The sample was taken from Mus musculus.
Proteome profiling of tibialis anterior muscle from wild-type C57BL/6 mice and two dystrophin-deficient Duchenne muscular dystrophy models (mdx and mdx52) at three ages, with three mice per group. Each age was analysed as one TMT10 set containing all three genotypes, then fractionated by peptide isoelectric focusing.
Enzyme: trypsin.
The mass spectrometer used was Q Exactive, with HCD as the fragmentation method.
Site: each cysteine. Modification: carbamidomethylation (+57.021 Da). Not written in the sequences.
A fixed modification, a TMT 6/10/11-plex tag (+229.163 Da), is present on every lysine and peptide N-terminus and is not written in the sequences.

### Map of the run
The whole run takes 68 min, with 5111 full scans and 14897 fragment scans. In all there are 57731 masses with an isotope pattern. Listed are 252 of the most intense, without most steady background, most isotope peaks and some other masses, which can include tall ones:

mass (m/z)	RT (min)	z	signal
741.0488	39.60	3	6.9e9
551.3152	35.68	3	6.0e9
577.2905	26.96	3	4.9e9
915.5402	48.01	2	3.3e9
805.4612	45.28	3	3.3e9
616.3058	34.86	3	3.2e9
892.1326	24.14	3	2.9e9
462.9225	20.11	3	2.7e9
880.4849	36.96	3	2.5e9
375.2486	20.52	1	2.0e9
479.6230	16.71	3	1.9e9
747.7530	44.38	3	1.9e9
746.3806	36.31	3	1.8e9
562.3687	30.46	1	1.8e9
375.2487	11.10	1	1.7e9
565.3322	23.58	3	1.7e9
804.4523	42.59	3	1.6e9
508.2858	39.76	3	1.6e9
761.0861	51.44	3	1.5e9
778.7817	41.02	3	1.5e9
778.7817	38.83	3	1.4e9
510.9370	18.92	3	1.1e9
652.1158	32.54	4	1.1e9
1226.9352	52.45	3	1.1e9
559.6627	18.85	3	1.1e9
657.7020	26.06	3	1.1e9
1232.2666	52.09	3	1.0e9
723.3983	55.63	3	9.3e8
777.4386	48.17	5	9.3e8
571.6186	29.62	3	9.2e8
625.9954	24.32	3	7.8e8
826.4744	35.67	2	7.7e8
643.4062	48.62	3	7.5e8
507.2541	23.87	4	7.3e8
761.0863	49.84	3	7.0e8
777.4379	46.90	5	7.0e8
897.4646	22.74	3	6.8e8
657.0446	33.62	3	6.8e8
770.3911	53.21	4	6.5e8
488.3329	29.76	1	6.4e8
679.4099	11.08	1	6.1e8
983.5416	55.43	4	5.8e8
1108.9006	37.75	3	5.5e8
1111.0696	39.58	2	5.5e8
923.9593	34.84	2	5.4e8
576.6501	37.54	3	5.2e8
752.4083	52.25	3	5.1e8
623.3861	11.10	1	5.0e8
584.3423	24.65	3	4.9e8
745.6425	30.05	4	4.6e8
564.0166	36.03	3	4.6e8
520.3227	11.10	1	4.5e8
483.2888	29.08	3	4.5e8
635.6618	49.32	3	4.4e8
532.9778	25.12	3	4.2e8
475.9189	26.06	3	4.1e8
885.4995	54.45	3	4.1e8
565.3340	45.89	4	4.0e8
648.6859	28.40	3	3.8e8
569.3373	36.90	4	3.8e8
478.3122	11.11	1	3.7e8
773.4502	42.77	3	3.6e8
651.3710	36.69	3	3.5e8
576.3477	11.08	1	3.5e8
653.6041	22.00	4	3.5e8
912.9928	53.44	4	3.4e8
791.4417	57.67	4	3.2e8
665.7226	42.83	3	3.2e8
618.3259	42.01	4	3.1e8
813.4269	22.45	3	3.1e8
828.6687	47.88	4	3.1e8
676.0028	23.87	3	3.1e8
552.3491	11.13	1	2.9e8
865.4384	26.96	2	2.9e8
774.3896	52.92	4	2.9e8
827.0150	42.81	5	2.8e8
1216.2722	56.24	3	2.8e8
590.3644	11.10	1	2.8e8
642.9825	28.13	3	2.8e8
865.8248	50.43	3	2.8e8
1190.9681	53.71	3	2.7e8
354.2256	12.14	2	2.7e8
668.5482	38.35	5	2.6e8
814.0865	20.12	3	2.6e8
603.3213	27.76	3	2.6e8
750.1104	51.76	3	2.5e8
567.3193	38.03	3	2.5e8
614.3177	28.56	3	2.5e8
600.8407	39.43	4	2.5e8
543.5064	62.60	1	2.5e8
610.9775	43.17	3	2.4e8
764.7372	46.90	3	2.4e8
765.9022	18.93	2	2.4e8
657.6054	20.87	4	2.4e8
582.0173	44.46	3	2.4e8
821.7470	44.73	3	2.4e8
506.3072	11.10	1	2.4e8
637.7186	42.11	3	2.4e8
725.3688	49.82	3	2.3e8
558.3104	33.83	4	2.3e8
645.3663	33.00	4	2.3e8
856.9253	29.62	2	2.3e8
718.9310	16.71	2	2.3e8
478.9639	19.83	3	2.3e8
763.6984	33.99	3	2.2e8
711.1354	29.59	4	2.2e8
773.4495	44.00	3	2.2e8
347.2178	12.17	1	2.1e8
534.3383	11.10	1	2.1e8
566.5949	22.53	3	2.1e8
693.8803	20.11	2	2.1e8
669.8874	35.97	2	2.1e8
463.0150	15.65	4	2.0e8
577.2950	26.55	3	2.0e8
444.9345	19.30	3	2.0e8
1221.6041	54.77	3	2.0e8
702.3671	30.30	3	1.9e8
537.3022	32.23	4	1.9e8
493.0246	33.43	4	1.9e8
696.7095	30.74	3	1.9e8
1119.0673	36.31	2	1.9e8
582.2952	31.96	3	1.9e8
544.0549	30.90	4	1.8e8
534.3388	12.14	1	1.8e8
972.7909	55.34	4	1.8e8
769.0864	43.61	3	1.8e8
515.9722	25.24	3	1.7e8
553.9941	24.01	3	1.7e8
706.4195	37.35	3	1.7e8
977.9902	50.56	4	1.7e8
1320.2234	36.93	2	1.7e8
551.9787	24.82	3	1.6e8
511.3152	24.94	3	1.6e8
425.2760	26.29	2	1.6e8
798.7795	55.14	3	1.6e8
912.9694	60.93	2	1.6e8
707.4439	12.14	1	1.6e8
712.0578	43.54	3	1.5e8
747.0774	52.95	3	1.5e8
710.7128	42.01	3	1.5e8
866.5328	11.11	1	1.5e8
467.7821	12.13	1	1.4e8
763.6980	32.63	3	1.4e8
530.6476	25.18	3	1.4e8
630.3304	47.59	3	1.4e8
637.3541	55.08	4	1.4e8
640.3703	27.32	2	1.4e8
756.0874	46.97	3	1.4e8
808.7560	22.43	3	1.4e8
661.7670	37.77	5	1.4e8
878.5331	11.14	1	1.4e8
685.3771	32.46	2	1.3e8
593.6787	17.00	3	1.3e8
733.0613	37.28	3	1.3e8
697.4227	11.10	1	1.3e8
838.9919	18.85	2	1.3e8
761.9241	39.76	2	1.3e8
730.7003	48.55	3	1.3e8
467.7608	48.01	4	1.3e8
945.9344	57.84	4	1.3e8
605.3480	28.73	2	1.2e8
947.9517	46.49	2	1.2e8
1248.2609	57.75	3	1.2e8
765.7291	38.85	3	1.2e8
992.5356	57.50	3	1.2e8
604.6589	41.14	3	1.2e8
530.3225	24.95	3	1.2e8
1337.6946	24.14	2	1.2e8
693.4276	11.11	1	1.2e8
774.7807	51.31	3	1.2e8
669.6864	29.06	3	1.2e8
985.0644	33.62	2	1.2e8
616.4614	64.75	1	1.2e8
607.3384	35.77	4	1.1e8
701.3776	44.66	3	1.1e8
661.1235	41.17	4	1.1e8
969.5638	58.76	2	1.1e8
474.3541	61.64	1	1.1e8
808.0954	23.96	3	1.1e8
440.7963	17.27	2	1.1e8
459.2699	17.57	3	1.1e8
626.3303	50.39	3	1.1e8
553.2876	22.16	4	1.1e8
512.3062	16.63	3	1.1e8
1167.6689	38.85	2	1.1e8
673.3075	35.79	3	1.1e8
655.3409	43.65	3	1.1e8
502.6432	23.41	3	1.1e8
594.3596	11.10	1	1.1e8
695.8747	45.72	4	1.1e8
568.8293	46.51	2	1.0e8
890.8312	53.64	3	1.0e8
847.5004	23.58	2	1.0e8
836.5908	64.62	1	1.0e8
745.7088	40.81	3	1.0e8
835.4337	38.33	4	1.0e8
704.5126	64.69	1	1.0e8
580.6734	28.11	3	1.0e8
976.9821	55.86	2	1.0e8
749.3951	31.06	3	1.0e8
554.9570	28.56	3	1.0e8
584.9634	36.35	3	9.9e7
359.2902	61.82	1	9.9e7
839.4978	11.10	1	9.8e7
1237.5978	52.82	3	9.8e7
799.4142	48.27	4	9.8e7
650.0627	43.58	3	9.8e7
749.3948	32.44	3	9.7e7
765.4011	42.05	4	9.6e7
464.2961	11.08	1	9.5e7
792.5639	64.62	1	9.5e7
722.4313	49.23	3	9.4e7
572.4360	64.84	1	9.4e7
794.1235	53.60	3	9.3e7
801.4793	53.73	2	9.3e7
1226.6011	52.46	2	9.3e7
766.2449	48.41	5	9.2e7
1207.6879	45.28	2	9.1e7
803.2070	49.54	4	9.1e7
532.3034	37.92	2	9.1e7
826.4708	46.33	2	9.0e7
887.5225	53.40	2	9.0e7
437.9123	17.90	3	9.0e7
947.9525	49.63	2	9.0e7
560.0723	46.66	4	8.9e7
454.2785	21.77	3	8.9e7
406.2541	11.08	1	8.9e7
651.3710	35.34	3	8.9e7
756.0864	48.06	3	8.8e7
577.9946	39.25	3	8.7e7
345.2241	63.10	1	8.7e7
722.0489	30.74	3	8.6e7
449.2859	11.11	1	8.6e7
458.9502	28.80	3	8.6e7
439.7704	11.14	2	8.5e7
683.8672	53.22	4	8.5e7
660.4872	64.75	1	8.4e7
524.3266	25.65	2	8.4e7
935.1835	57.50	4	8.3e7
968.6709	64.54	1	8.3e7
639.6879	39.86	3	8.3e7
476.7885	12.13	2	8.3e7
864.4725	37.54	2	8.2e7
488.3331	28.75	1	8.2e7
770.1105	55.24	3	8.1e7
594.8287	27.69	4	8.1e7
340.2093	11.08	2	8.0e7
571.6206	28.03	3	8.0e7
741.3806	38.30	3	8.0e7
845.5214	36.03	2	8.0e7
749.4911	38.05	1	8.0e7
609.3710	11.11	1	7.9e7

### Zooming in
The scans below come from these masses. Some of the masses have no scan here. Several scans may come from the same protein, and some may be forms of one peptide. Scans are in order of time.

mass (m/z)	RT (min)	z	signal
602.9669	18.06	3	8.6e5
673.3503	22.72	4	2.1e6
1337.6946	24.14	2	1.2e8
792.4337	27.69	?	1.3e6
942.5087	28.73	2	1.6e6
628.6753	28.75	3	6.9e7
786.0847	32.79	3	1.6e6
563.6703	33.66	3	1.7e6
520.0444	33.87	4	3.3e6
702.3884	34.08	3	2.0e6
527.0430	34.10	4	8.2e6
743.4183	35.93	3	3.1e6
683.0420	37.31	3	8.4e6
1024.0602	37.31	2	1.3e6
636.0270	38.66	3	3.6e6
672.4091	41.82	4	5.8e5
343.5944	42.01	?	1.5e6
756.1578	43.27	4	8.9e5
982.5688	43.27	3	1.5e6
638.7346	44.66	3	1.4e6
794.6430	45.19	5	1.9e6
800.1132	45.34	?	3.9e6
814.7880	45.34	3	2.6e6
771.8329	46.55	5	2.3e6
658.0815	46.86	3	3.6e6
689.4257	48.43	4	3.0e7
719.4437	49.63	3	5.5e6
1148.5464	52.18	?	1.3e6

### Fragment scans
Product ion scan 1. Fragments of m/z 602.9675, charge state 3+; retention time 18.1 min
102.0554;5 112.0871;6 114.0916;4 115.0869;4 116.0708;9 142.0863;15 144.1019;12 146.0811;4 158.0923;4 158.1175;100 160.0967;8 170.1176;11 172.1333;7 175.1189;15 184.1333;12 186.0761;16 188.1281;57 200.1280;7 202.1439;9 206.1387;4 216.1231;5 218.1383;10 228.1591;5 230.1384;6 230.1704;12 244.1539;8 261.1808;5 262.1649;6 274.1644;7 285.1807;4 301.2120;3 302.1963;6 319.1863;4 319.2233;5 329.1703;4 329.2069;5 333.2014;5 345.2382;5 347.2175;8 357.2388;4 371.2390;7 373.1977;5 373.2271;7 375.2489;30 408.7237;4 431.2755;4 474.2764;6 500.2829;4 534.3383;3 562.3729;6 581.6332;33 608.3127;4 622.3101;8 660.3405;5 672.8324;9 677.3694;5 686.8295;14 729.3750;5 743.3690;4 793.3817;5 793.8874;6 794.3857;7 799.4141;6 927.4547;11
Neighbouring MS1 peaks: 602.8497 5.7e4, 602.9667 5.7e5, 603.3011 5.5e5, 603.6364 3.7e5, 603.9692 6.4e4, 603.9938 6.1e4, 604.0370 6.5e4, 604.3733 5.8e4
Matched peaks: 102.0554: Imm-E; 112.0871: Imm-R-NH3; 158.0923: y1-NH3; 175.1189: y1; 230.1704: tag ion; 371.2390: y3-CH4SO; 373.2271: b1; 408.7237: b5++; 474.2764: b2; 500.2829: y4-CH4SO; 581.6332: prec-CH4SO+++; 622.3101: b9++; 660.3405: b4; 686.8295: b10++; 743.3690: b11++; 799.4141: b5-NH3; 927.4547: y8-CH4SO
Candidate: E(me)TGERPSNEEIM(ox)R
Conf.: low
Source protein: Mitochondrial proton/calcium exchanger protein (Letm1, Q9Z2I0), if the peptide is right

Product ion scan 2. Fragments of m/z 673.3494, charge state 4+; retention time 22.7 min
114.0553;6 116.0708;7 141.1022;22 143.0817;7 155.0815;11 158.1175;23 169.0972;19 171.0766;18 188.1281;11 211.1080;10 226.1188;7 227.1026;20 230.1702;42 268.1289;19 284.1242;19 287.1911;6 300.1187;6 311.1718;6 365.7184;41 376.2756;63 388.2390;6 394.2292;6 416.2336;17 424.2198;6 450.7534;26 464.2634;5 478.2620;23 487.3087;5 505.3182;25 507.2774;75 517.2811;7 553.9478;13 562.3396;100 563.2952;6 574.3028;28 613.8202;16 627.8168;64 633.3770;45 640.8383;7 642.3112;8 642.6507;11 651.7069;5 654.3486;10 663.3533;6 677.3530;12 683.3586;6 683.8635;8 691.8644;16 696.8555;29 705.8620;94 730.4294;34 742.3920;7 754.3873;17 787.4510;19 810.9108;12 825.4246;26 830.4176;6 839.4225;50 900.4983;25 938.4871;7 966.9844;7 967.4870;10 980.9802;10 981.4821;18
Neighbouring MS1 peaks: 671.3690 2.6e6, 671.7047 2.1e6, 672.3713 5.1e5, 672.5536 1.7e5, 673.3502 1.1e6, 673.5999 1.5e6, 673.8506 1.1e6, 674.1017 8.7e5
Matched peaks: 141.1022: internal PA-CO; 143.0817: internal P(ox)G-CO; 155.0815: internal GP; 169.0972: internal PA; 171.0766: internal P(ox)G; 211.1080: internal PP(ox); 226.1188: internal GPA; 227.1026: internal P(ox)P(ox); 230.1702: tag ion; 268.1289: internal GPP(ox); 284.1242: internal P(ox)GP(ox); 287.1911: b1; 300.1187: internal P(ox)GE; 365.7184: y5++; 376.2756: y1; 388.2390: a2; 394.2292: y6++; 416.2336: b2; 450.7534: y7++; 478.2620: b8++; 487.3087: y2-H2O; 505.3182: y2; 507.2774: y8++; 517.2811: b3; 562.3396: y3; 563.2952: b10++; 574.3028: b4; 627.8168: b11++; 633.3770: y4; 640.8383: y11++; 677.3530: b12++; 696.8555: b13-H2O++; 705.8620: b13++; 730.4294: y5; 742.3920: b6; 754.3873: b14++; 787.4510: y6; 810.9108: b15++; 830.4176: b16-H2O++; 839.4225: b16++; 900.4983: y7; 938.4871: b8-NH3; 980.9802: b19++; 981.4821: b19++ isotope
Candidate: GETGPAGRP(ox)GEVGPP(ox)GP(ox)P(ox)GPAGEK
Conf.: moderate
Source protein: Collagen alpha-1(I) chain (Col1a1, P11087), if the peptide is right

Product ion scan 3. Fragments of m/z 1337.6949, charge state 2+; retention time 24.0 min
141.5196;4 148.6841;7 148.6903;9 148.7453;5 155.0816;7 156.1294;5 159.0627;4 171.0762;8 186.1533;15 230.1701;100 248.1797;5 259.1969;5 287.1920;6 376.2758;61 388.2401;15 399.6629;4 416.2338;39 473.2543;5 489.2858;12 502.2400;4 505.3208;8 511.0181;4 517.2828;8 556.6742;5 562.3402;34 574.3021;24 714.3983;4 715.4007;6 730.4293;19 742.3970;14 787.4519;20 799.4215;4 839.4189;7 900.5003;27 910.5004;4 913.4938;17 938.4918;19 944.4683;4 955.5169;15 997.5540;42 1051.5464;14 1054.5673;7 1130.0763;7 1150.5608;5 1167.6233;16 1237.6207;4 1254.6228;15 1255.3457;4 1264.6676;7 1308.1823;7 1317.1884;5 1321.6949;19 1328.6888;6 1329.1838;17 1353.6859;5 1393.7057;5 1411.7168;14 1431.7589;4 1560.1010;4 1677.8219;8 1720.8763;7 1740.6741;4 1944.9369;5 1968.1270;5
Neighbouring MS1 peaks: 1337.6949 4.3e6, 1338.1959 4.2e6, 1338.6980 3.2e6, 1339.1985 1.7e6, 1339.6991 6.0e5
Matched peaks: 155.0816: internal GP; 171.0762: internal P(ox)G; 230.1701: tag ion; 259.1969: a1; 287.1920: b1; 376.2758: y1; 388.2401: a2; 416.2338: b2; 489.2858: a3; 505.3208: y2; 517.2828: b3; 562.3402: y3; 574.3021: b4; 714.3983: a6; 730.4293: y5; 742.3970: b6; 787.4519: y6; 799.4215: b7; 839.4189: b16++; 900.5003: y7; 938.4918: y17++; 944.4683: b18++; 955.5169: b8; 997.5540: y8; 1051.5464: b9-NH3; 1054.5673: y9; 1130.0763: y22++; 1167.6233: y10; 1254.6228: b11; 1264.6676: y11; 1321.6949: y12; 1328.6888: prec-H2O++; 1329.1838: prec-NH3++; 1353.6859: b12; 1393.7057: b13-NH3; 1677.8219: b16; 1944.9369: b19
Candidate: GETGPAGRP(ox)GEVGPP(ox)GPP(ox)GPAGEK
Conf.: moderate
Source protein: Collagen alpha-1(I) chain (Col1a1, P11087), if the peptide is right

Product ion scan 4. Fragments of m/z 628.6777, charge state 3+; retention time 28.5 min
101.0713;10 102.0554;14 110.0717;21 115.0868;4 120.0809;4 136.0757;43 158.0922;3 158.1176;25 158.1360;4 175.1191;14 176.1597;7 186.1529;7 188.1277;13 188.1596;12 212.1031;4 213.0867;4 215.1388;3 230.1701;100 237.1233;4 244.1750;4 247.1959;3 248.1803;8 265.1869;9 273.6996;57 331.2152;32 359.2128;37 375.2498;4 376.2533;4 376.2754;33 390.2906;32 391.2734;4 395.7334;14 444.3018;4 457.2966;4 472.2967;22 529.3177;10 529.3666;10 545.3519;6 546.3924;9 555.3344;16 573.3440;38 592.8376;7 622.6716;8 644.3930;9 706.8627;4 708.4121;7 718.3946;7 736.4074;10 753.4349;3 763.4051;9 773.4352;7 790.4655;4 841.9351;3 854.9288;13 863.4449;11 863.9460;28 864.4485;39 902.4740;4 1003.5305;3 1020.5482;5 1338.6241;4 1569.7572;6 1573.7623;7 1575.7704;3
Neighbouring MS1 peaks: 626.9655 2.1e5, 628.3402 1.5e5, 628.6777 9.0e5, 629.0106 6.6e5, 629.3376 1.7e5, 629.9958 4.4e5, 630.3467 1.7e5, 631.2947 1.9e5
Matched peaks: 101.0713: Imm-Q; 102.0554: Imm-E; 136.0757: Imm-Y; 215.1388: internal LT; 230.1701: tag ion; 265.1869: y2-NH3++; 273.6996: y2++; 331.2152: y3++; 359.2128: b1; 376.2754: y1; 395.7334: y4++; 444.3018: a2; 472.2967: b2; 529.3666: y2-NH3; 545.3519: a3; 546.3924: y2; 555.3344: b3-H2O; 573.3440: b3; 622.6716: prec-H2O+++; 644.3930: y3-NH3; 706.8627: y9++; 708.4121: a4; 718.3946: b4-H2O; 736.4074: b4; 763.4051: y10++; 773.4352: y4-NH3; 790.4655: y4; 1003.5305: y6-NH3; 1020.5482: y6; 1338.6241: b9
Candidate: ELTYQSE(me)EDR(me)K
Conf.: high
Source protein: Myosin-3 (Myh3, P13541)

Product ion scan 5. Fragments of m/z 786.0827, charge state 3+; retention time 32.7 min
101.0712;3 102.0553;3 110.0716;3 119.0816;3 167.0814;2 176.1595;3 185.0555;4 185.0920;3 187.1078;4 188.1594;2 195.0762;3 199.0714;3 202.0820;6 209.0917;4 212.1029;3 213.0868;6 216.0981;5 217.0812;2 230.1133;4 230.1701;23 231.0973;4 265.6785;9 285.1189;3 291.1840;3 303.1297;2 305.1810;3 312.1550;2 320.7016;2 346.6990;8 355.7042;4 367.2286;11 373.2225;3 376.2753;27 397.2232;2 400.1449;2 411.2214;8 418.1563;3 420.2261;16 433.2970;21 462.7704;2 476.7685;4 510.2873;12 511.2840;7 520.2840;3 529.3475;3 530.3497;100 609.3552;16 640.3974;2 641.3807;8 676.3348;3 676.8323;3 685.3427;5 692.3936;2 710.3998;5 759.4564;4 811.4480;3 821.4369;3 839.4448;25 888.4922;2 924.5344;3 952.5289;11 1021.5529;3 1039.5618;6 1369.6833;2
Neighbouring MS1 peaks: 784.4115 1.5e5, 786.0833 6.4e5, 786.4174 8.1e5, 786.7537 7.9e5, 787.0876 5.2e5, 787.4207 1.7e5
Matched peaks: 101.0712: Imm-Q; 102.0553: Imm-E; 110.0716: Imm-H; 199.0714: internal TD-H2O; 202.0820: internal SN; 212.1029: internal TQ-H2O; 213.0868: internal TE-H2O; 216.0981: internal NT; 217.0812: internal TD; 230.1133: internal TQ; 230.1701: tag ion; 231.0973: internal TE; 265.6785: y3++; 285.1189: internal SNT-H2O; 303.1297: internal SNT; 305.1810: b3++; 346.6990: b4-H2O++; 355.7042: b4++; 367.2286: b1; 376.2753: y1; 411.2214: b5-H2O++; 418.1563: internal SNTD; 420.2261: b5++; 433.2970: y2; 476.7685: b6++; 510.2873: b2; 511.2840: b7-H2O++; 520.2840: b7++; 530.3497: y3; 609.3552: b3; 640.3974: y4-H2O; 641.3807: y4-NH3; 676.3348: b10-H2O++; 676.8323: b10-NH3++; 685.3427: b10++; 692.3936: b4-H2O; 710.3998: b4; 759.4564: y5; 811.4480: a5; 821.4369: b5-H2O; 839.4448: b5; 888.4922: y6; 924.5344: a6; 952.5289: b6; 1021.5529: b7-H2O; 1039.5618: b7; 1369.6833: b10
Candidate: HE(me)VTEISNTDVETQPGK
Conf.: high
Source protein: AHNAK nucleoprotein (Ahnak, E9Q616)

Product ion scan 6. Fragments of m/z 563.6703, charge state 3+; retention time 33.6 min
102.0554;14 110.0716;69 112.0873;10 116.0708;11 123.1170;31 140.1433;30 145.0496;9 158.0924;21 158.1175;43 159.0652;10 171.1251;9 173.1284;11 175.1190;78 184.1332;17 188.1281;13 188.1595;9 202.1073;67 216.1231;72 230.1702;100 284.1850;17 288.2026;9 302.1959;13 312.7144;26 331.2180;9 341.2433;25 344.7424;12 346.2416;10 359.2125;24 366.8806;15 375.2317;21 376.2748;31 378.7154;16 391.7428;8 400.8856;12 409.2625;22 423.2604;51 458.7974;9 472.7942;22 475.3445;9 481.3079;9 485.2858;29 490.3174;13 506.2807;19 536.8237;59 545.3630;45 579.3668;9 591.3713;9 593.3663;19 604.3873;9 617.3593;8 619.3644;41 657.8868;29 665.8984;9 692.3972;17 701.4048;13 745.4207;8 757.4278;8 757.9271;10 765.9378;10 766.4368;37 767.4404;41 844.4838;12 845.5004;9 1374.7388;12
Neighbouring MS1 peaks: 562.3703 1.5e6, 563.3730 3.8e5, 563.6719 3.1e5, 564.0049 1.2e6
Matched peaks: 102.0554: Imm-E; 112.0873: Imm-R-NH3; 158.0924: y1-NH3; 175.1190: y1; 230.1702: tag ion; 288.2026: y2; 331.2180: a1; 359.2125: b1; 375.2317: y3; 423.2604: b3++; 472.7942: b4++; 536.8237: b5++; 593.3663: b6++; 617.3593: y5; 657.8868: b7++; 665.8984: y9++; 692.3972: b8-H2O++; 701.4048: b8++; 745.4207: y6; 844.4838: y7
Candidate: EKEVQLESLR
Conf.: very high
Source protein: Centrosomal protein of 85 kDa (Cep85, Q8BMK0)

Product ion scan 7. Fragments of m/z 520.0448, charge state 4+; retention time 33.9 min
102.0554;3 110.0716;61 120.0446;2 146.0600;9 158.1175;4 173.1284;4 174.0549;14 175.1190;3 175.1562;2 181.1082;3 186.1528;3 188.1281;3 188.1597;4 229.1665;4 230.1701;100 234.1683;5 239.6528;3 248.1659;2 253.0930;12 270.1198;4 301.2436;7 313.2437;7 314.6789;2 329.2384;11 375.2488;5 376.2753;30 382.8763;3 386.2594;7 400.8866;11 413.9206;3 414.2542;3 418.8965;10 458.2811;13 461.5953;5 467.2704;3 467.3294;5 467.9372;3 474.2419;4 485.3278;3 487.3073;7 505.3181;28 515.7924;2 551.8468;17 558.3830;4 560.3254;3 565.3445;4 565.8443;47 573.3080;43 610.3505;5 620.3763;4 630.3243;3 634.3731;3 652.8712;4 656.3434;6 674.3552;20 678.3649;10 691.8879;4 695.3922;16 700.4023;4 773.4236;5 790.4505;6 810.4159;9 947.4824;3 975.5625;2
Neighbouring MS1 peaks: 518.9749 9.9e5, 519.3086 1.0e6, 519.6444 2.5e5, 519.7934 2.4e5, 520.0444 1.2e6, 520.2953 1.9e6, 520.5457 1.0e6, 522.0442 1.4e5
Matched peaks: 102.0554: Imm-E; 110.0716: Imm-H; 230.1701: tag ion; 253.0930: internal HD; 301.2436: a1; 329.2384: b1; 376.2753: y1; 458.2811: b2; 461.5953: b8+++; 474.2419: y5++; 487.3073: y2-H2O; 505.3181: y2; 515.7924: prec-NH3++++; 558.3830: internal TVK; 565.8443: b6++; 573.3080: b3; 610.3505: internal KHD; 634.3731: b7++; 652.8712: y6++; 656.3434: b4-H2O; 674.3552: b4; 678.3649: y3-NH3; 691.8879: b8++; 695.3922: y3; 773.4236: b5; 810.4159: y4; 947.4824: y5
Candidate: VEDTVKHDW(kyn)EK
Conf.: high
Source protein: Thioredoxin reductase 1, cytoplasmic (Txnrd1, Q9JMH6)

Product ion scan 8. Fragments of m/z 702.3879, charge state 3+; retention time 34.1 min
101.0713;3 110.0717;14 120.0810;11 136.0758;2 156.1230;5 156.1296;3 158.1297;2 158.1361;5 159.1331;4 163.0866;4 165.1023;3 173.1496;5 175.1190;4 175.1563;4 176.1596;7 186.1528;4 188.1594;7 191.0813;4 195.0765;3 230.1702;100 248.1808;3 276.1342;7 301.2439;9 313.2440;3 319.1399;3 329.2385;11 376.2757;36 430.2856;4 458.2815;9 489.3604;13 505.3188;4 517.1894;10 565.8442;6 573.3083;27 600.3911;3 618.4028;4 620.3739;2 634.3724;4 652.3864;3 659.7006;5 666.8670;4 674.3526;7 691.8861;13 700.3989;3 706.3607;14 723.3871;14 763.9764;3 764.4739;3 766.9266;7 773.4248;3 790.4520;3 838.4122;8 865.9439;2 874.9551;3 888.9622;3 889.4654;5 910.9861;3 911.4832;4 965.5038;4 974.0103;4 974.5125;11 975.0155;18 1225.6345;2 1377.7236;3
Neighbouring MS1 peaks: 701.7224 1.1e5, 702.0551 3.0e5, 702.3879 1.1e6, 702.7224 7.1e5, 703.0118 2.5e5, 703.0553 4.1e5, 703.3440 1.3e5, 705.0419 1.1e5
Relative to scan 7, the neutral mass is about 27.99 Da heavier. The peaks in common include that scan's b3, b4, b5, b6++, b7++, b8++, y1 and y2. Shifted by that mass, divided by the ion's charge: that scan's y3 to 723.3871, y4 to 838.4122, y6++ to 666.8670.
Matched peaks: 110.0717: Imm-H; 230.1702: tag ion; 301.2439: a1; 329.2385: b1; 376.2757: y1; 430.2856: a2; 458.2815: b2; 505.3188: y2; 565.8442: b6++; 573.3083: b3; 634.3724: b7++; 666.8670: y6++; 674.3526: b4; 691.8861: b8++; 706.3607: y3-NH3; 723.3871: y3; 766.9266: y8++; 773.4248: b5; 838.4122: y4; 888.9622: y10++; 889.4654: y10++ isotope
Candidate: VEDTVKHDW(diox)EK
Conf.: high
Source protein: Thioredoxin reductase 1, cytoplasmic (Txnrd1, Q9JMH6)

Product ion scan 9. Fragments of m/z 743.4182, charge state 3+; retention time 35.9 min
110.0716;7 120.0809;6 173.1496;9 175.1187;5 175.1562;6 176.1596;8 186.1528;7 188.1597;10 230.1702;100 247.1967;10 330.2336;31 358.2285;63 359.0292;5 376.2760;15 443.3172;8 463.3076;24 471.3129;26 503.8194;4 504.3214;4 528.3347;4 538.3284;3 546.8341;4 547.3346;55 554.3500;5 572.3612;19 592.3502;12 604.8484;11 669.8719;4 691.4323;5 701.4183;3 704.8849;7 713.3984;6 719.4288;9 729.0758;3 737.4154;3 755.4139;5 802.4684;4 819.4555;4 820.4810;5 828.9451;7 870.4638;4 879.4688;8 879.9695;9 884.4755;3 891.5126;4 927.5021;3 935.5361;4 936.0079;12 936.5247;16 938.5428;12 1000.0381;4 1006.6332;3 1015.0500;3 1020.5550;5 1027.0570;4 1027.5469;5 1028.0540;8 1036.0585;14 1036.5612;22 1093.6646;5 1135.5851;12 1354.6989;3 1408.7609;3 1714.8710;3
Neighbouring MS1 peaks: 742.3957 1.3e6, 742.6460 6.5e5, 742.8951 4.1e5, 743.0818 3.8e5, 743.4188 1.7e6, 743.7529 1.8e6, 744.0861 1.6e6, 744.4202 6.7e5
Matched peaks: 120.0809: Imm-F; 230.1702: tag ion; 330.2336: a1; 358.2285: b1; 376.2760: y1; 443.3172: a2; 463.3076: y2; 471.3129: b2; 503.8194: y5++; 504.3214: y5++ isotope; 538.3284: y6-H2O++; 547.3346: y6++; 554.3500: b3-H2O; 572.3612: b3; 592.3502: y3; 604.8484: y7++; 691.4323: a4; 701.4183: b4-H2O; 704.8849: y9++; 719.4288: b4; 737.4154: prec-H2O+++; 755.4139: y10++; 802.4684: b5-H2O; 820.4810: b5; 828.9451: y11++; 870.4638: y12-H2O++; 879.4688: y12++; 879.9695: y12++ isotope; 891.5126: b6; 927.5021: y13-NH3++; 936.0079: y13++; 1006.6332: y5; 1020.5550: b7; 1093.6646: y6; 1135.5851: b8; 1408.7609: y9
Candidate: QLTFTAEDSGKESK
Conf.: very high
Source protein: Translin-associated protein X (Tsnax, Q9QZE7)

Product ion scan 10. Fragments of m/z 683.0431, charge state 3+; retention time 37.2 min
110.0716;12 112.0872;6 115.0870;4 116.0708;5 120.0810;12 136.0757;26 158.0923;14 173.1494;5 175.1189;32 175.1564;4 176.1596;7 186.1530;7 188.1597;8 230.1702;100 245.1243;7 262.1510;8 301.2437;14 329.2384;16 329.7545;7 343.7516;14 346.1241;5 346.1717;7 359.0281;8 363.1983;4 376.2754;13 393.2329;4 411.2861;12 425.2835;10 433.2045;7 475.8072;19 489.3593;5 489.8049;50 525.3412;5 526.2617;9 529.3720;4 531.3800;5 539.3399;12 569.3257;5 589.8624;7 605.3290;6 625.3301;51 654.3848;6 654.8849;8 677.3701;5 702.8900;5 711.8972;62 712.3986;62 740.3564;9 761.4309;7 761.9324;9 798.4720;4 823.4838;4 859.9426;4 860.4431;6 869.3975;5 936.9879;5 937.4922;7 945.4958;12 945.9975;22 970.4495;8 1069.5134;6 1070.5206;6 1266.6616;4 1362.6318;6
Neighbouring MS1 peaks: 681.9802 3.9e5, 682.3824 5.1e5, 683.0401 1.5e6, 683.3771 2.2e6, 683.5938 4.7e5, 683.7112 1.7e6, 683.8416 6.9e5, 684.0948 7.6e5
Matched peaks: 112.0872: Imm-R-NH3; 136.0757: Imm-Y; 158.0923: y1-NH3; 175.1189: y1; 230.1702: tag ion; 245.1243: y2-NH3; 262.1510: y2; 301.2437: a1; 329.2384: b1; 343.7516: b2++; 346.1241: internal TED; 346.1717: y3-NH3; 363.1983: y3; 425.2835: b3++; 489.8049: b4++; 526.2617: y4; 539.3399: b5++; 589.8624: b6++; 625.3301: y5; 654.3848: b7++; 654.8849: b7++ isotope; 677.3701: prec-NH3+++; 702.8900: b8-H2O++; 711.8972: b8++; 712.3986: b8++ isotope; 740.3564: y6; 761.4309: b9++; 761.9324: b9++ isotope; 859.9426: y12++; 860.4431: y12++ isotope; 869.3975: y7; 970.4495: y8; 1069.5134: y9; 1070.5206: y9 isotope
Candidate: VKYEVTEDVYTSR
Conf.: very high
Source protein: DCC-interacting protein 13-alpha (Appl1, Q8K3H0)

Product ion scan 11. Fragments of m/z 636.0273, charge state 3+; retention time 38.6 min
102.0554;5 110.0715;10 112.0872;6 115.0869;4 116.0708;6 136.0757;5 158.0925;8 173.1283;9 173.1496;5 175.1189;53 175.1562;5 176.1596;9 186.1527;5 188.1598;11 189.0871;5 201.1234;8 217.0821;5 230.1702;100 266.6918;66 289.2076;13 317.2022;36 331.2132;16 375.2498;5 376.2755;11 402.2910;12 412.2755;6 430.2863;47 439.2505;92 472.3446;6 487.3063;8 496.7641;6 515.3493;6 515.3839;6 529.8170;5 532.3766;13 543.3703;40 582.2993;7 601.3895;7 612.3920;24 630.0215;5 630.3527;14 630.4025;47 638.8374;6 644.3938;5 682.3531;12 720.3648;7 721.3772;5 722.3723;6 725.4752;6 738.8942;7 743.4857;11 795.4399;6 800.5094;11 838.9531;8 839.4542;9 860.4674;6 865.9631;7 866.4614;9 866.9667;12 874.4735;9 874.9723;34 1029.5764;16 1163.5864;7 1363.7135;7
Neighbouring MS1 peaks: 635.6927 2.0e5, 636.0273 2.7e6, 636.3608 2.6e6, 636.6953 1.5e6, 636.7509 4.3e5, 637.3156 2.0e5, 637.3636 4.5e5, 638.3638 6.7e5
Matched peaks: 102.0554: Imm-E; 112.0872: Imm-R-NH3; 158.0925: y1-NH3; 173.1283: internal LS-CO; 175.1189: y1; 189.0871: internal SE-CO; 201.1234: internal LS; 217.0821: internal SE; 230.1702: tag ion; 266.6918: y2++; 289.2076: a1; 317.2022: b1; 331.2132: y3++; 402.2910: a2; 412.2755: b2-H2O; 430.2863: b2; 439.2505: y5++; 487.3063: internal EK; 496.7641: y6++; 515.3493: y2-NH3; 532.3766: y2; 543.3703: b3; 582.2993: y8++; 612.3920: b4-H2O; 630.0215: prec-H2O+++; 630.3527: prec-NH3+++; 630.4025: b4; 638.8374: y9++; 644.3938: y3-NH3; 682.3531: y10++; 725.4752: b5-H2O; 738.8942: y11++; 743.4857: b5; 795.4399: y12++; 800.5094: b6; 860.4674: y5-NH3; 1029.5764: b8; 1163.5864: y8; 1363.7135: y10
Candidate: SLLSLGNDSEEKR
Conf.: very high
Source protein: Zinc finger ZZ-type and EF-hand domain-containing protein 1 (Zzef1, Q5SSH7)

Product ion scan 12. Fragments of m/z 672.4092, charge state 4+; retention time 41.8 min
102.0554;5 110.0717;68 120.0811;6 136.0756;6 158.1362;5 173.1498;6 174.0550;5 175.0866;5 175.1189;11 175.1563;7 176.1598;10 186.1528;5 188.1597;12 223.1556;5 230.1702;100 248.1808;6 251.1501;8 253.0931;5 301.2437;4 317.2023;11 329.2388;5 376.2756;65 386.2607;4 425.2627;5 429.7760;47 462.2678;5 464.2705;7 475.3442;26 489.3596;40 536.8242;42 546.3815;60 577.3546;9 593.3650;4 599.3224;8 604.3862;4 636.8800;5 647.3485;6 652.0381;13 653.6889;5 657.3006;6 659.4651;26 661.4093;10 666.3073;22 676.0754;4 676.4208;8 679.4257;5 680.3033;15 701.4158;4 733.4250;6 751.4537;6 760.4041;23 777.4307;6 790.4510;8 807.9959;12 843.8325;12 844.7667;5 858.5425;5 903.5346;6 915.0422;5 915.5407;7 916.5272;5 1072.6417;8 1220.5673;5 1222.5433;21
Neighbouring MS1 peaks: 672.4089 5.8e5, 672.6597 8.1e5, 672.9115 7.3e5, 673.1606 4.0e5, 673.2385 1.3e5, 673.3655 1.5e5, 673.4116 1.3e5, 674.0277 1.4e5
Matched peaks: 102.0554: Imm-E; 230.1702: tag ion; 301.2437: a1; 329.2388: b1; 376.2756: y1; 429.7760: b4++; 489.3596: y2; 536.8242: b6++; 593.3650: b7++; 604.3862: y3; 636.8800: b8++; 661.4093: y4; 676.0754: b13+++; 679.4257: y8++; 733.4250: b15+++; 751.4537: y10++; 790.4510: y5; 807.9959: y11++; 858.5425: b4; 903.5346: y6; 915.0422: y13++; 915.5407: y13++ isotope; 1072.6417: b6
Candidate: VKGDVDISGPKLEGDIK
Conf.: very high
Source protein: AHNAK nucleoprotein (Ahnak, E9Q616)

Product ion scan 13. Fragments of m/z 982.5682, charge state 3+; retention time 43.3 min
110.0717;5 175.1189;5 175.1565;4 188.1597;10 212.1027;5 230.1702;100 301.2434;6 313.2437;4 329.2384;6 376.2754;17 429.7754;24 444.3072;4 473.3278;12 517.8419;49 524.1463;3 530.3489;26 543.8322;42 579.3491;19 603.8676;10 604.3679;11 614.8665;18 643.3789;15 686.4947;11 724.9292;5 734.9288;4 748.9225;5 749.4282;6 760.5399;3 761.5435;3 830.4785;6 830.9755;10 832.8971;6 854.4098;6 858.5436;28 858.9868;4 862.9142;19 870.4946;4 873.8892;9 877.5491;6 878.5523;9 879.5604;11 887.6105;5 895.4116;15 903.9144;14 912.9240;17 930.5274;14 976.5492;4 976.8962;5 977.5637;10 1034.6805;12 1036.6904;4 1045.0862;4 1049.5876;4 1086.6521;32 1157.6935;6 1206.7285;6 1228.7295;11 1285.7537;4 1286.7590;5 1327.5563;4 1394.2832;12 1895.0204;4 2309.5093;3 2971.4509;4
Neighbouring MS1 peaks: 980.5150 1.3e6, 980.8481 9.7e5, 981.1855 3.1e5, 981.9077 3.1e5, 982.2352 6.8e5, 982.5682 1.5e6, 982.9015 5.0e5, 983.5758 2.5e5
Matched peaks: 212.1027: internal PN; 230.1702: tag ion; 301.2434: a1; 329.2384: b1; 376.2754: y1; 429.7754: b4++; 444.3072: y4++; 473.3278: y2; 517.8419: y5++; 530.3489: y3; 543.8322: b6++; 579.3491: b7++; 603.8676: y7++; 604.3679: y7++ isotope; 614.8665: b8++; 643.3789: b9++; 686.4947: b2; 724.9292: y9++; 748.9225: b11++; 749.4282: b11++ isotope; 830.4785: y11++; 830.9755: y11++ isotope; 858.5436: b4; 858.9868: y12++; 887.6105: y4; 1034.6805: y5; 1086.6521: b6; 1157.6935: b7; 1206.7285: y7; 1228.7295: b8; 1285.7537: b9; 1286.7590: b9 isotope
Candidate: VKGDLDAAGPNLEGDFKGPK picked at isotope +1
Conf.: very high
Source protein: AHNAK nucleoprotein (Ahnak, E9Q616)

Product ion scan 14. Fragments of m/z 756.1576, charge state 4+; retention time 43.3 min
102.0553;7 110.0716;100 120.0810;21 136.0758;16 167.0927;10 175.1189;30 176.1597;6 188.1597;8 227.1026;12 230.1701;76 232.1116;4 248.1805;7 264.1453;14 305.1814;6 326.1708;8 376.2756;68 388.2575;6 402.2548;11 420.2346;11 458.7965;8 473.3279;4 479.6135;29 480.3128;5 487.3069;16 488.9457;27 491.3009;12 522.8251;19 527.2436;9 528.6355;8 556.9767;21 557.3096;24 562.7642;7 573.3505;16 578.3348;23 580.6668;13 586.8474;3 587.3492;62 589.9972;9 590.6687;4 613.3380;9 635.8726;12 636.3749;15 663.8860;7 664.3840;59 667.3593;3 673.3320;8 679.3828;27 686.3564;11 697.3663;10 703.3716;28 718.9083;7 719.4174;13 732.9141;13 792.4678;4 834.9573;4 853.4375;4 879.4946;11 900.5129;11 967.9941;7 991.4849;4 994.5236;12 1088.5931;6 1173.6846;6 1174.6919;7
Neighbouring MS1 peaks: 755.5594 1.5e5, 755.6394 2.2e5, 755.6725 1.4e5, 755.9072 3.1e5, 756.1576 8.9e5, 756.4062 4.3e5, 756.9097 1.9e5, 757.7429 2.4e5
Matched peaks: 102.0553: Imm-E; 110.0716: Imm-H; 120.0810: Imm-F; 227.1026: internal EP; 230.1701: tag ion; 376.2756: y1; 402.2548: b3++; 458.7965: b4++; 487.3069: b5++; 488.9457: b10+++; 491.3009: y2; 522.8251: b6++; 556.9767: b12+++; 557.3096: b12+++ isotope; 578.3348: y3; 587.3492: b7++; 589.9972: b13+++; 635.8726: b8++; 636.3749: b8++ isotope; 664.3840: b9++; 679.3828: y4; 732.9141: b10++; 792.4678: y5; 834.9573: b12++; 879.4946: y6; 994.5236: y7; 1173.6846: b7; 1174.6919: b7 isotope
Candidate: KSELGAEPGHFGVCVDSLTSDK picked at isotope +1
Conf.: very high
Source protein: Unconventional myosin-IXb (Myo9b, Q9QY06)

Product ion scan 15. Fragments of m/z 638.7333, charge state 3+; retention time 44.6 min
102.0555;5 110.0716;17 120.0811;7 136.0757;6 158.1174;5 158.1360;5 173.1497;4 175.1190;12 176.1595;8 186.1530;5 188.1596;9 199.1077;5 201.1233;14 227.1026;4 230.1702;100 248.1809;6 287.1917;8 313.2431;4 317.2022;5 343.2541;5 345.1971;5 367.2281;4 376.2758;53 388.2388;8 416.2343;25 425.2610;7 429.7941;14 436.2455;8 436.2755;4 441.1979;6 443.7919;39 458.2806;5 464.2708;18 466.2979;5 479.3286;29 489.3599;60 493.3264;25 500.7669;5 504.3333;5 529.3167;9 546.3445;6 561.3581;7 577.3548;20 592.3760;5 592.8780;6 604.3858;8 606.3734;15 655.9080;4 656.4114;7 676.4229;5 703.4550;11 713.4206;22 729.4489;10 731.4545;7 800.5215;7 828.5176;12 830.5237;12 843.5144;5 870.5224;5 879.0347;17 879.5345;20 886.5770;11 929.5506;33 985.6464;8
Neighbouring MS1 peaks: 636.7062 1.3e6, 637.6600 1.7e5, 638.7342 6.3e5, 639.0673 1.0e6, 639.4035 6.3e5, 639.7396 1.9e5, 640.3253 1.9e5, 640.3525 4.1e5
Matched peaks: 102.0555: Imm-E; 199.1077: internal PE-CO; 227.1026: internal PE; 230.1702: tag ion; 287.1917: b1; 376.2758: y1; 388.2388: a2; 416.2343: b2; 441.1979: internal PEVD; 443.7919: b4++; 489.3599: y2; 493.3264: b5++; 529.3167: b3; 604.3858: y3; 606.3734: b7++; 655.9080: b8++; 656.4114: b8++ isotope; 703.4550: y4; 713.4206: b9++; 886.5770: b4; 929.5506: y6; 985.6464: b5
Candidate: GEIKVPEVDIK
Conf.: very high
Source protein: AHNAK nucleoprotein (Ahnak, E9Q616)

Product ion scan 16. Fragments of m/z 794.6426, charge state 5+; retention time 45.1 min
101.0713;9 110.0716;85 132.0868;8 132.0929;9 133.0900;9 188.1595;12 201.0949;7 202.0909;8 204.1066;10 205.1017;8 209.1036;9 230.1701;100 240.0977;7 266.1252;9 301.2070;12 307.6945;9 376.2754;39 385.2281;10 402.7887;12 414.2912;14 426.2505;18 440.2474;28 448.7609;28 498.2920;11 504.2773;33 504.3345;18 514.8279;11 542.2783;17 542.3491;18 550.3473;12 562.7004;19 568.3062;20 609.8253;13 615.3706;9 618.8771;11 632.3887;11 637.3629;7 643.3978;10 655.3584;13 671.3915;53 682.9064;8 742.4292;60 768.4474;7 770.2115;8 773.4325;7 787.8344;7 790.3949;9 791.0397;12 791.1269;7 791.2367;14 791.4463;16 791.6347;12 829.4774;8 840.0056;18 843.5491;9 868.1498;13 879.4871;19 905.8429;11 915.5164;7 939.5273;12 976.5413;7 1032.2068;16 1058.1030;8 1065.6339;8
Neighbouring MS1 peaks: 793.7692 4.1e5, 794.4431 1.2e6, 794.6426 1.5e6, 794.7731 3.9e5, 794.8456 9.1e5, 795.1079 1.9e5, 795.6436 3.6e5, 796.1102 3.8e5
Matched peaks: 101.0713: Imm-Q; 110.0716: Imm-H; 209.1036: internal AH; 230.1701: tag ion; 266.1252: internal HQ; 301.2070: b1; 376.2754: y1; 414.2912: b2; 440.2474: b6++; 504.2773: b7++; 542.3491: b3; 568.3062: b8++; 609.8253: b9-H2O++; 643.3978: a4; 671.3915: b4; 742.4292: b5; 790.3949: b12++; 791.0397: prec-H2O^5; 791.2367: prec-NH3^5; 879.4871: b6
Candidate: ALQEAHQQTLDDLQAEEDKVN(deam)SLSKLK
Conf.: low
Could also be: ALQEAHQQTLDDLQ(deam)AEEDKVNSLSKLK (very low); ALQEAHQQTLDDLQAEEDKVNSLSKLK picked at isotope +1 (very low)
Source protein: Myosin-3 (Myh3, P13541)

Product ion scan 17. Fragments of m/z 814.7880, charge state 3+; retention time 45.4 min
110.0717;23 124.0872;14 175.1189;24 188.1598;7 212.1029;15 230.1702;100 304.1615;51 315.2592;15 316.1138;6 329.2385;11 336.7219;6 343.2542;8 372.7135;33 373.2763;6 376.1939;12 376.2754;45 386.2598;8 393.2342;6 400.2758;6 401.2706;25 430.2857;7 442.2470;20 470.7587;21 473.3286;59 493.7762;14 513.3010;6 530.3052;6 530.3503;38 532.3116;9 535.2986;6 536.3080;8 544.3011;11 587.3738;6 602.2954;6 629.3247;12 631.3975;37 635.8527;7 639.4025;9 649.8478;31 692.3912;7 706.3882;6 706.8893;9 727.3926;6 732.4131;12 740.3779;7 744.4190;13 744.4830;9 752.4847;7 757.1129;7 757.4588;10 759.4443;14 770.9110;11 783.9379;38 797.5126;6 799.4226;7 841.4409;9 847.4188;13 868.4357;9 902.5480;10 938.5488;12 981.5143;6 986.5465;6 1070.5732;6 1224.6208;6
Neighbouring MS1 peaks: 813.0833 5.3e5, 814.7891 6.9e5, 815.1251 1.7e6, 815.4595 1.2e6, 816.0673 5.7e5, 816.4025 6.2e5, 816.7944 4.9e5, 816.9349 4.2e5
Matched peaks: 230.1702: tag ion; 372.7135: b5++; 376.2754: y1; 473.3286: y2; 493.7762: b7++; 513.3010: b3-NH3; 530.3503: y3; 535.2986: b8-H2O++; 544.3011: b8++; 631.3975: y4; 649.8478: b10++; 706.3882: b11++; 706.8893: b11++ isotope; 727.3926: b5-NH3; 744.4190: b5; 744.4830: y5; 770.9110: b12++; 799.4226: b13++; 841.4409: b14-NH3++; 902.5480: y7; 986.5465: b7; 1070.5732: b8-NH3
Candidate: GSRVDIETPNLEGTLTGPK
Conf.: high
Source protein: AHNAK nucleoprotein (Ahnak, E9Q616)

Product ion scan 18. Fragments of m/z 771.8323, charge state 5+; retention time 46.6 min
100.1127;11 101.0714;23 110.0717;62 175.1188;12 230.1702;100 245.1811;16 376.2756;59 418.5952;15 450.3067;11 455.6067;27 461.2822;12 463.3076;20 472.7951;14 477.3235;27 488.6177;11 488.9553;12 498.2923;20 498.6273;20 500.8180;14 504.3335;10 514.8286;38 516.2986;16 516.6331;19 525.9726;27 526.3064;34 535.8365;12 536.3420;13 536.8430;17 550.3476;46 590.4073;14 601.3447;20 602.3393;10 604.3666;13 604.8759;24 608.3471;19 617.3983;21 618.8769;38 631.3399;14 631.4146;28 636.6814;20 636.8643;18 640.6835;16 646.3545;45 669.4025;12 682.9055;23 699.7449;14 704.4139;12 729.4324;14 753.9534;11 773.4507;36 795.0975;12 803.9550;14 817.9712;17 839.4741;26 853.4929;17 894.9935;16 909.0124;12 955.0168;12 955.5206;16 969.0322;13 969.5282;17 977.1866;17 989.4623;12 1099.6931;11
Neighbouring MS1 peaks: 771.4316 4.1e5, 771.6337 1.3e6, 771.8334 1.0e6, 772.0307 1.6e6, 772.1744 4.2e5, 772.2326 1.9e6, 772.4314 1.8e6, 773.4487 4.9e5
Matched peaks: 101.0714: Imm-Q; 110.0717: Imm-H; 230.1702: tag ion; 376.2756: y1; 450.3067: b4++; 455.6067: b8+++; 463.3076: y2; 498.2923: b9+++; 498.6273: b9+++ isotope; 514.8286: b5++; 550.3476: b6++; 617.3983: y7++; 618.8769: b7++; 646.3545: b13+++; 682.9055: b8++; 803.9550: y10++; 839.4741: y11++; 894.9935: y12-NH3++; 969.0322: b13++; 969.5282: b13++ isotope; 1099.6931: b6
Candidate: KALQEAHQQTLDDLQAEEDKVNSLSK
Conf.: high
Source protein: Myosin-3 (Myh3, P13541)

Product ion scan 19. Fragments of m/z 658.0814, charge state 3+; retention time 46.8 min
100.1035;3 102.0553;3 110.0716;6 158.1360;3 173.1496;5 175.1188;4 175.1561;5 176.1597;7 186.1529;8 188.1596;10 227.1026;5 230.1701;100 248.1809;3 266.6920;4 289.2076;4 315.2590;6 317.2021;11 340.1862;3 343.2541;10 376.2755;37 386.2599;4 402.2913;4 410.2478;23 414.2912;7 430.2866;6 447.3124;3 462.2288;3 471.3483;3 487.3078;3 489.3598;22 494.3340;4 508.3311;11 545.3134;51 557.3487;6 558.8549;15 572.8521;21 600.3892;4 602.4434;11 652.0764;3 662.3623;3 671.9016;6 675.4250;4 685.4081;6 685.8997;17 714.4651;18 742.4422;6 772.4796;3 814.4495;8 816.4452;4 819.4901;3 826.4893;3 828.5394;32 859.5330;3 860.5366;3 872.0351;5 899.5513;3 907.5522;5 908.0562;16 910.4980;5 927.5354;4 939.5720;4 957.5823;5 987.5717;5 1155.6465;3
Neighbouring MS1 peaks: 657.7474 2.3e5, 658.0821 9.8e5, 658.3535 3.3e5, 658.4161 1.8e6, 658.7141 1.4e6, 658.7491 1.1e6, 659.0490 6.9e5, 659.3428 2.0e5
Matched peaks: 102.0553: Imm-E; 227.1026: internal EP; 230.1701: tag ion; 289.2076: a1; 317.2021: b1; 340.1862: internal PEI; 376.2755: y1; 402.2913: a2; 430.2866: b2; 471.3483: y2-H2O; 487.3078: internal KE; 489.3598: y2; 508.3311: b5++; 545.3134: b3; 572.8521: b6++; 600.3892: internal IKE; 602.4434: y3; 652.0764: prec-H2O+++; 685.8997: b8++; 714.4651: y8++; 742.4422: b9++; 828.5394: y5; 939.5720: y6-H2O; 957.5823: y6
Candidate: SLDIKEPEILK
Conf.: very high
Source protein: Testis-expressed protein 2 (Tex2, Q6ZPJ0)

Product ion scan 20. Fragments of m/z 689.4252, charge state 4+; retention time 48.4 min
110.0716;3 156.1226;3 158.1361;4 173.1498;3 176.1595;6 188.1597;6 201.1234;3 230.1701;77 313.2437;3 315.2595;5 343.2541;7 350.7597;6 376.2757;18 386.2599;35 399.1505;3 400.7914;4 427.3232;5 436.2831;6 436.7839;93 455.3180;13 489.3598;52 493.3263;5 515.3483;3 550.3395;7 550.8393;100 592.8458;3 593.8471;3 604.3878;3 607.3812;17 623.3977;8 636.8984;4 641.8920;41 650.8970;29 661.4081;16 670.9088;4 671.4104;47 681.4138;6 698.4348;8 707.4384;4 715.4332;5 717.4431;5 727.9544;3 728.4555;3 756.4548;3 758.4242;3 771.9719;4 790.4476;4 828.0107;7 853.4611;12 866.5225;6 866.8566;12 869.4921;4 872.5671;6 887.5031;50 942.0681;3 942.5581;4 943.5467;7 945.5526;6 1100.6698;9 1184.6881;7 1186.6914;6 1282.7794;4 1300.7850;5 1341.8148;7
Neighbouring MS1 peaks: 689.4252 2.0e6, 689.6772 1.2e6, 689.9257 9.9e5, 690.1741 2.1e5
Matched peaks: 201.1234: internal IS; 230.1701: tag ion; 315.2595: a1; 343.2541: b1; 350.7597: b2++; 376.2757: y1; 399.1505: internal PEGD; 427.3232: internal PK-CO; 436.7839: b4++; 455.3180: internal PK; 489.3598: y2; 493.3263: b5++; 550.8393: b6++; 604.3878: y3; 607.3812: b7++; 623.3977: b11+++; 641.8920: b8-H2O++; 650.8970: b8++; 661.4081: y4; 671.4104: y8++; 681.4138: internal PKPE; 698.4348: b9-H2O++; 707.4384: b9++; 727.9544: y9++; 728.4555: y9++ isotope; 790.4476: y5; 828.0107: y11++; 853.4611: internal PKPEGD; 869.4921: y6-H2O; 872.5671: b4; 887.5031: y6; 942.0681: y13++; 1100.6698: b6; 1282.7794: b8-H2O; 1300.7850: b8; 1341.8148: y8
Candidate: IKGDLDISIPKPEGDLK
Conf.: very high
Source protein: AHNAK nucleoprotein (Ahnak, E9Q616)

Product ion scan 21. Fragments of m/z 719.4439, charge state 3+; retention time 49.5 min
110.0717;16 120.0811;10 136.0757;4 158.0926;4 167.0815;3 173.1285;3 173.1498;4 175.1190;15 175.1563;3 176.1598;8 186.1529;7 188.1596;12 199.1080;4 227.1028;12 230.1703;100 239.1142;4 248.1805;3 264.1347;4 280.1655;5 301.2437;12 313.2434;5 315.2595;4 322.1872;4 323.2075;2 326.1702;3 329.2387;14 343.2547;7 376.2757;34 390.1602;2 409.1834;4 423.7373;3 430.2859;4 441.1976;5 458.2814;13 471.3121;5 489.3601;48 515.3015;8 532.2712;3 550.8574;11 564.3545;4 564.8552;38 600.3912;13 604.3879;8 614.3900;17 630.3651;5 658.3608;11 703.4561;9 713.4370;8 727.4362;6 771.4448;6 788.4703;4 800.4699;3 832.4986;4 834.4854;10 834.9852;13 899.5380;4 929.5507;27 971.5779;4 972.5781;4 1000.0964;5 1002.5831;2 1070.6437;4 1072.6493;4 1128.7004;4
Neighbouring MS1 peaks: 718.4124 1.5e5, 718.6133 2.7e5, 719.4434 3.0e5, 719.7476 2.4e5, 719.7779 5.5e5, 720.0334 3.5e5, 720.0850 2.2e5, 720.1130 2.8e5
Against scan 15, the neutral mass is about 242.13 Da heavier. The peaks in common include that scan's y1, y2, y3, y4 and y6. Moved by the same mass, divided by the ion's charge: that scan's b2 to 658.3608 (b4 here), b3 to 771.4448 (b5 here), b4 to 1128.7004 (b6 here), b4++ to 564.8552 (b6++ here), b5++ to 614.3900 (b7++ here).
Matched peaks: 199.1080: internal PE-CO; 227.1028: internal PE; 230.1703: tag ion; 301.2437: a1; 326.1702: internal VPE; 329.2387: b1; 376.2757: y1; 430.2859: a2; 441.1976: internal PEVD; 458.2814: b2; 489.3601: y2; 515.3015: b3; 564.8552: b6++; 604.3879: y3; 614.3900: b7++; 630.3651: a4; 658.3608: b4; 703.4561: y4; 713.4370: prec-H2O+++; 727.4362: b9++; 771.4448: b5; 832.4986: y5; 834.4854: b11++; 834.9852: b11++ isotope; 929.5507: y6; 1128.7004: b6
Candidate: VEGE(me)IKVPEVDIK
Conf.: high
Source protein: AHNAK nucleoprotein (Ahnak, E9Q616)

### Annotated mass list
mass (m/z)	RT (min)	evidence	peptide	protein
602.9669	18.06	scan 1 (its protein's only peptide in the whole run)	E(me)TGERPSNEEIM(ox)R (only a guess)	Letm1, if the peptide is right (rests on one peptide)
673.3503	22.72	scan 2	GETGPAGRP(ox)GEVGPP(ox)GP(ox)P(ox)GPAGEK (uncertain)	Col1a1, if the peptide is right
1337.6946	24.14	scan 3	GETGPAGRP(ox)GEVGPP(ox)GPP(ox)GPAGEK (uncertain)	Col1a1, if the peptide is right
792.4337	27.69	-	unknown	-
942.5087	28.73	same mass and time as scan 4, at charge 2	ELTYQSE(me)EDR(me)K	Myh3
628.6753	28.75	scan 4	ELTYQSE(me)EDR(me)K	Myh3
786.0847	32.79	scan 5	HE(me)VTEISNTDVETQPGK	Ahnak
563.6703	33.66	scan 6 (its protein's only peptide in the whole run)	EKEVQLESLR	Cep85 (rests on one peptide)
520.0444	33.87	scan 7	VEDTVKHDW(kyn)EK	Txnrd1
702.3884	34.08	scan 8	VEDTVKHDW(diox)EK	Txnrd1
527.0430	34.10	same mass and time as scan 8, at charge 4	VEDTVKHDW(diox)EK	Txnrd1
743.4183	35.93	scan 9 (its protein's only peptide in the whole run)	QLTFTAEDSGKESK	Tsnax (rests on one peptide)
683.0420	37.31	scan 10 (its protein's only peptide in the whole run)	VKYEVTEDVYTSR	Appl1 (rests on one peptide)
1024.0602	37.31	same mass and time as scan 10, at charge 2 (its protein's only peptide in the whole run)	VKYEVTEDVYTSR	Appl1 (rests on one peptide)
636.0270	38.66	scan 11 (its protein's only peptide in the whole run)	SLLSLGNDSEEKR	Zzef1 (rests on one peptide)
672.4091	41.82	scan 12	VKGDVDISGPKLEGDIK	Ahnak
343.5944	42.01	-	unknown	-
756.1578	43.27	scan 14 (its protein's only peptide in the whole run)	KSELGAEPGHFGVCVDSLTSDK picked at isotope +1	Myo9b (rests on one peptide)
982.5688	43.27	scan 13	VKGDLDAAGPNLEGDFKGPK picked at isotope +1	Ahnak
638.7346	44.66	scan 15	GEIKVPEVDIK	Ahnak
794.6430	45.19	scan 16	ALQEAHQQTLDDLQAEEDKVN(deam)SLSKLK (uncertain)	Myh3
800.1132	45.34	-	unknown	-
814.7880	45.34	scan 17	GSRVDIETPNLEGTLTGPK	Ahnak
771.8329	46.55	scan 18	KALQEAHQQTLDDLQAEEDKVNSLSK	Myh3
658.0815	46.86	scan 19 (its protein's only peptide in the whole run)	SLDIKEPEILK	Tex2 (rests on one peptide)
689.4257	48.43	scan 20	IKGDLDISIPKPEGDLK	Ahnak
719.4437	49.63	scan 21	VEGE(me)IKVPEVDIK	Ahnak
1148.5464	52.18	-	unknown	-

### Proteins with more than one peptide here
- Scans 4, 16 and 18: 3 peptides of Myosin-3 (Myh3, P13541). These scans cover residues 998-1025 and 1850-1860 of its 1940 residues.
- Scans 5, 12, 13, 15, 17, 20 and 21: 7 peptides of AHNAK nucleoprotein (Ahnak, E9Q616). These scans cover residues 188-204, 544-562, 2590-2602, 3035-3051, 3157-3176 and 4311-4327 of its 5656 residues.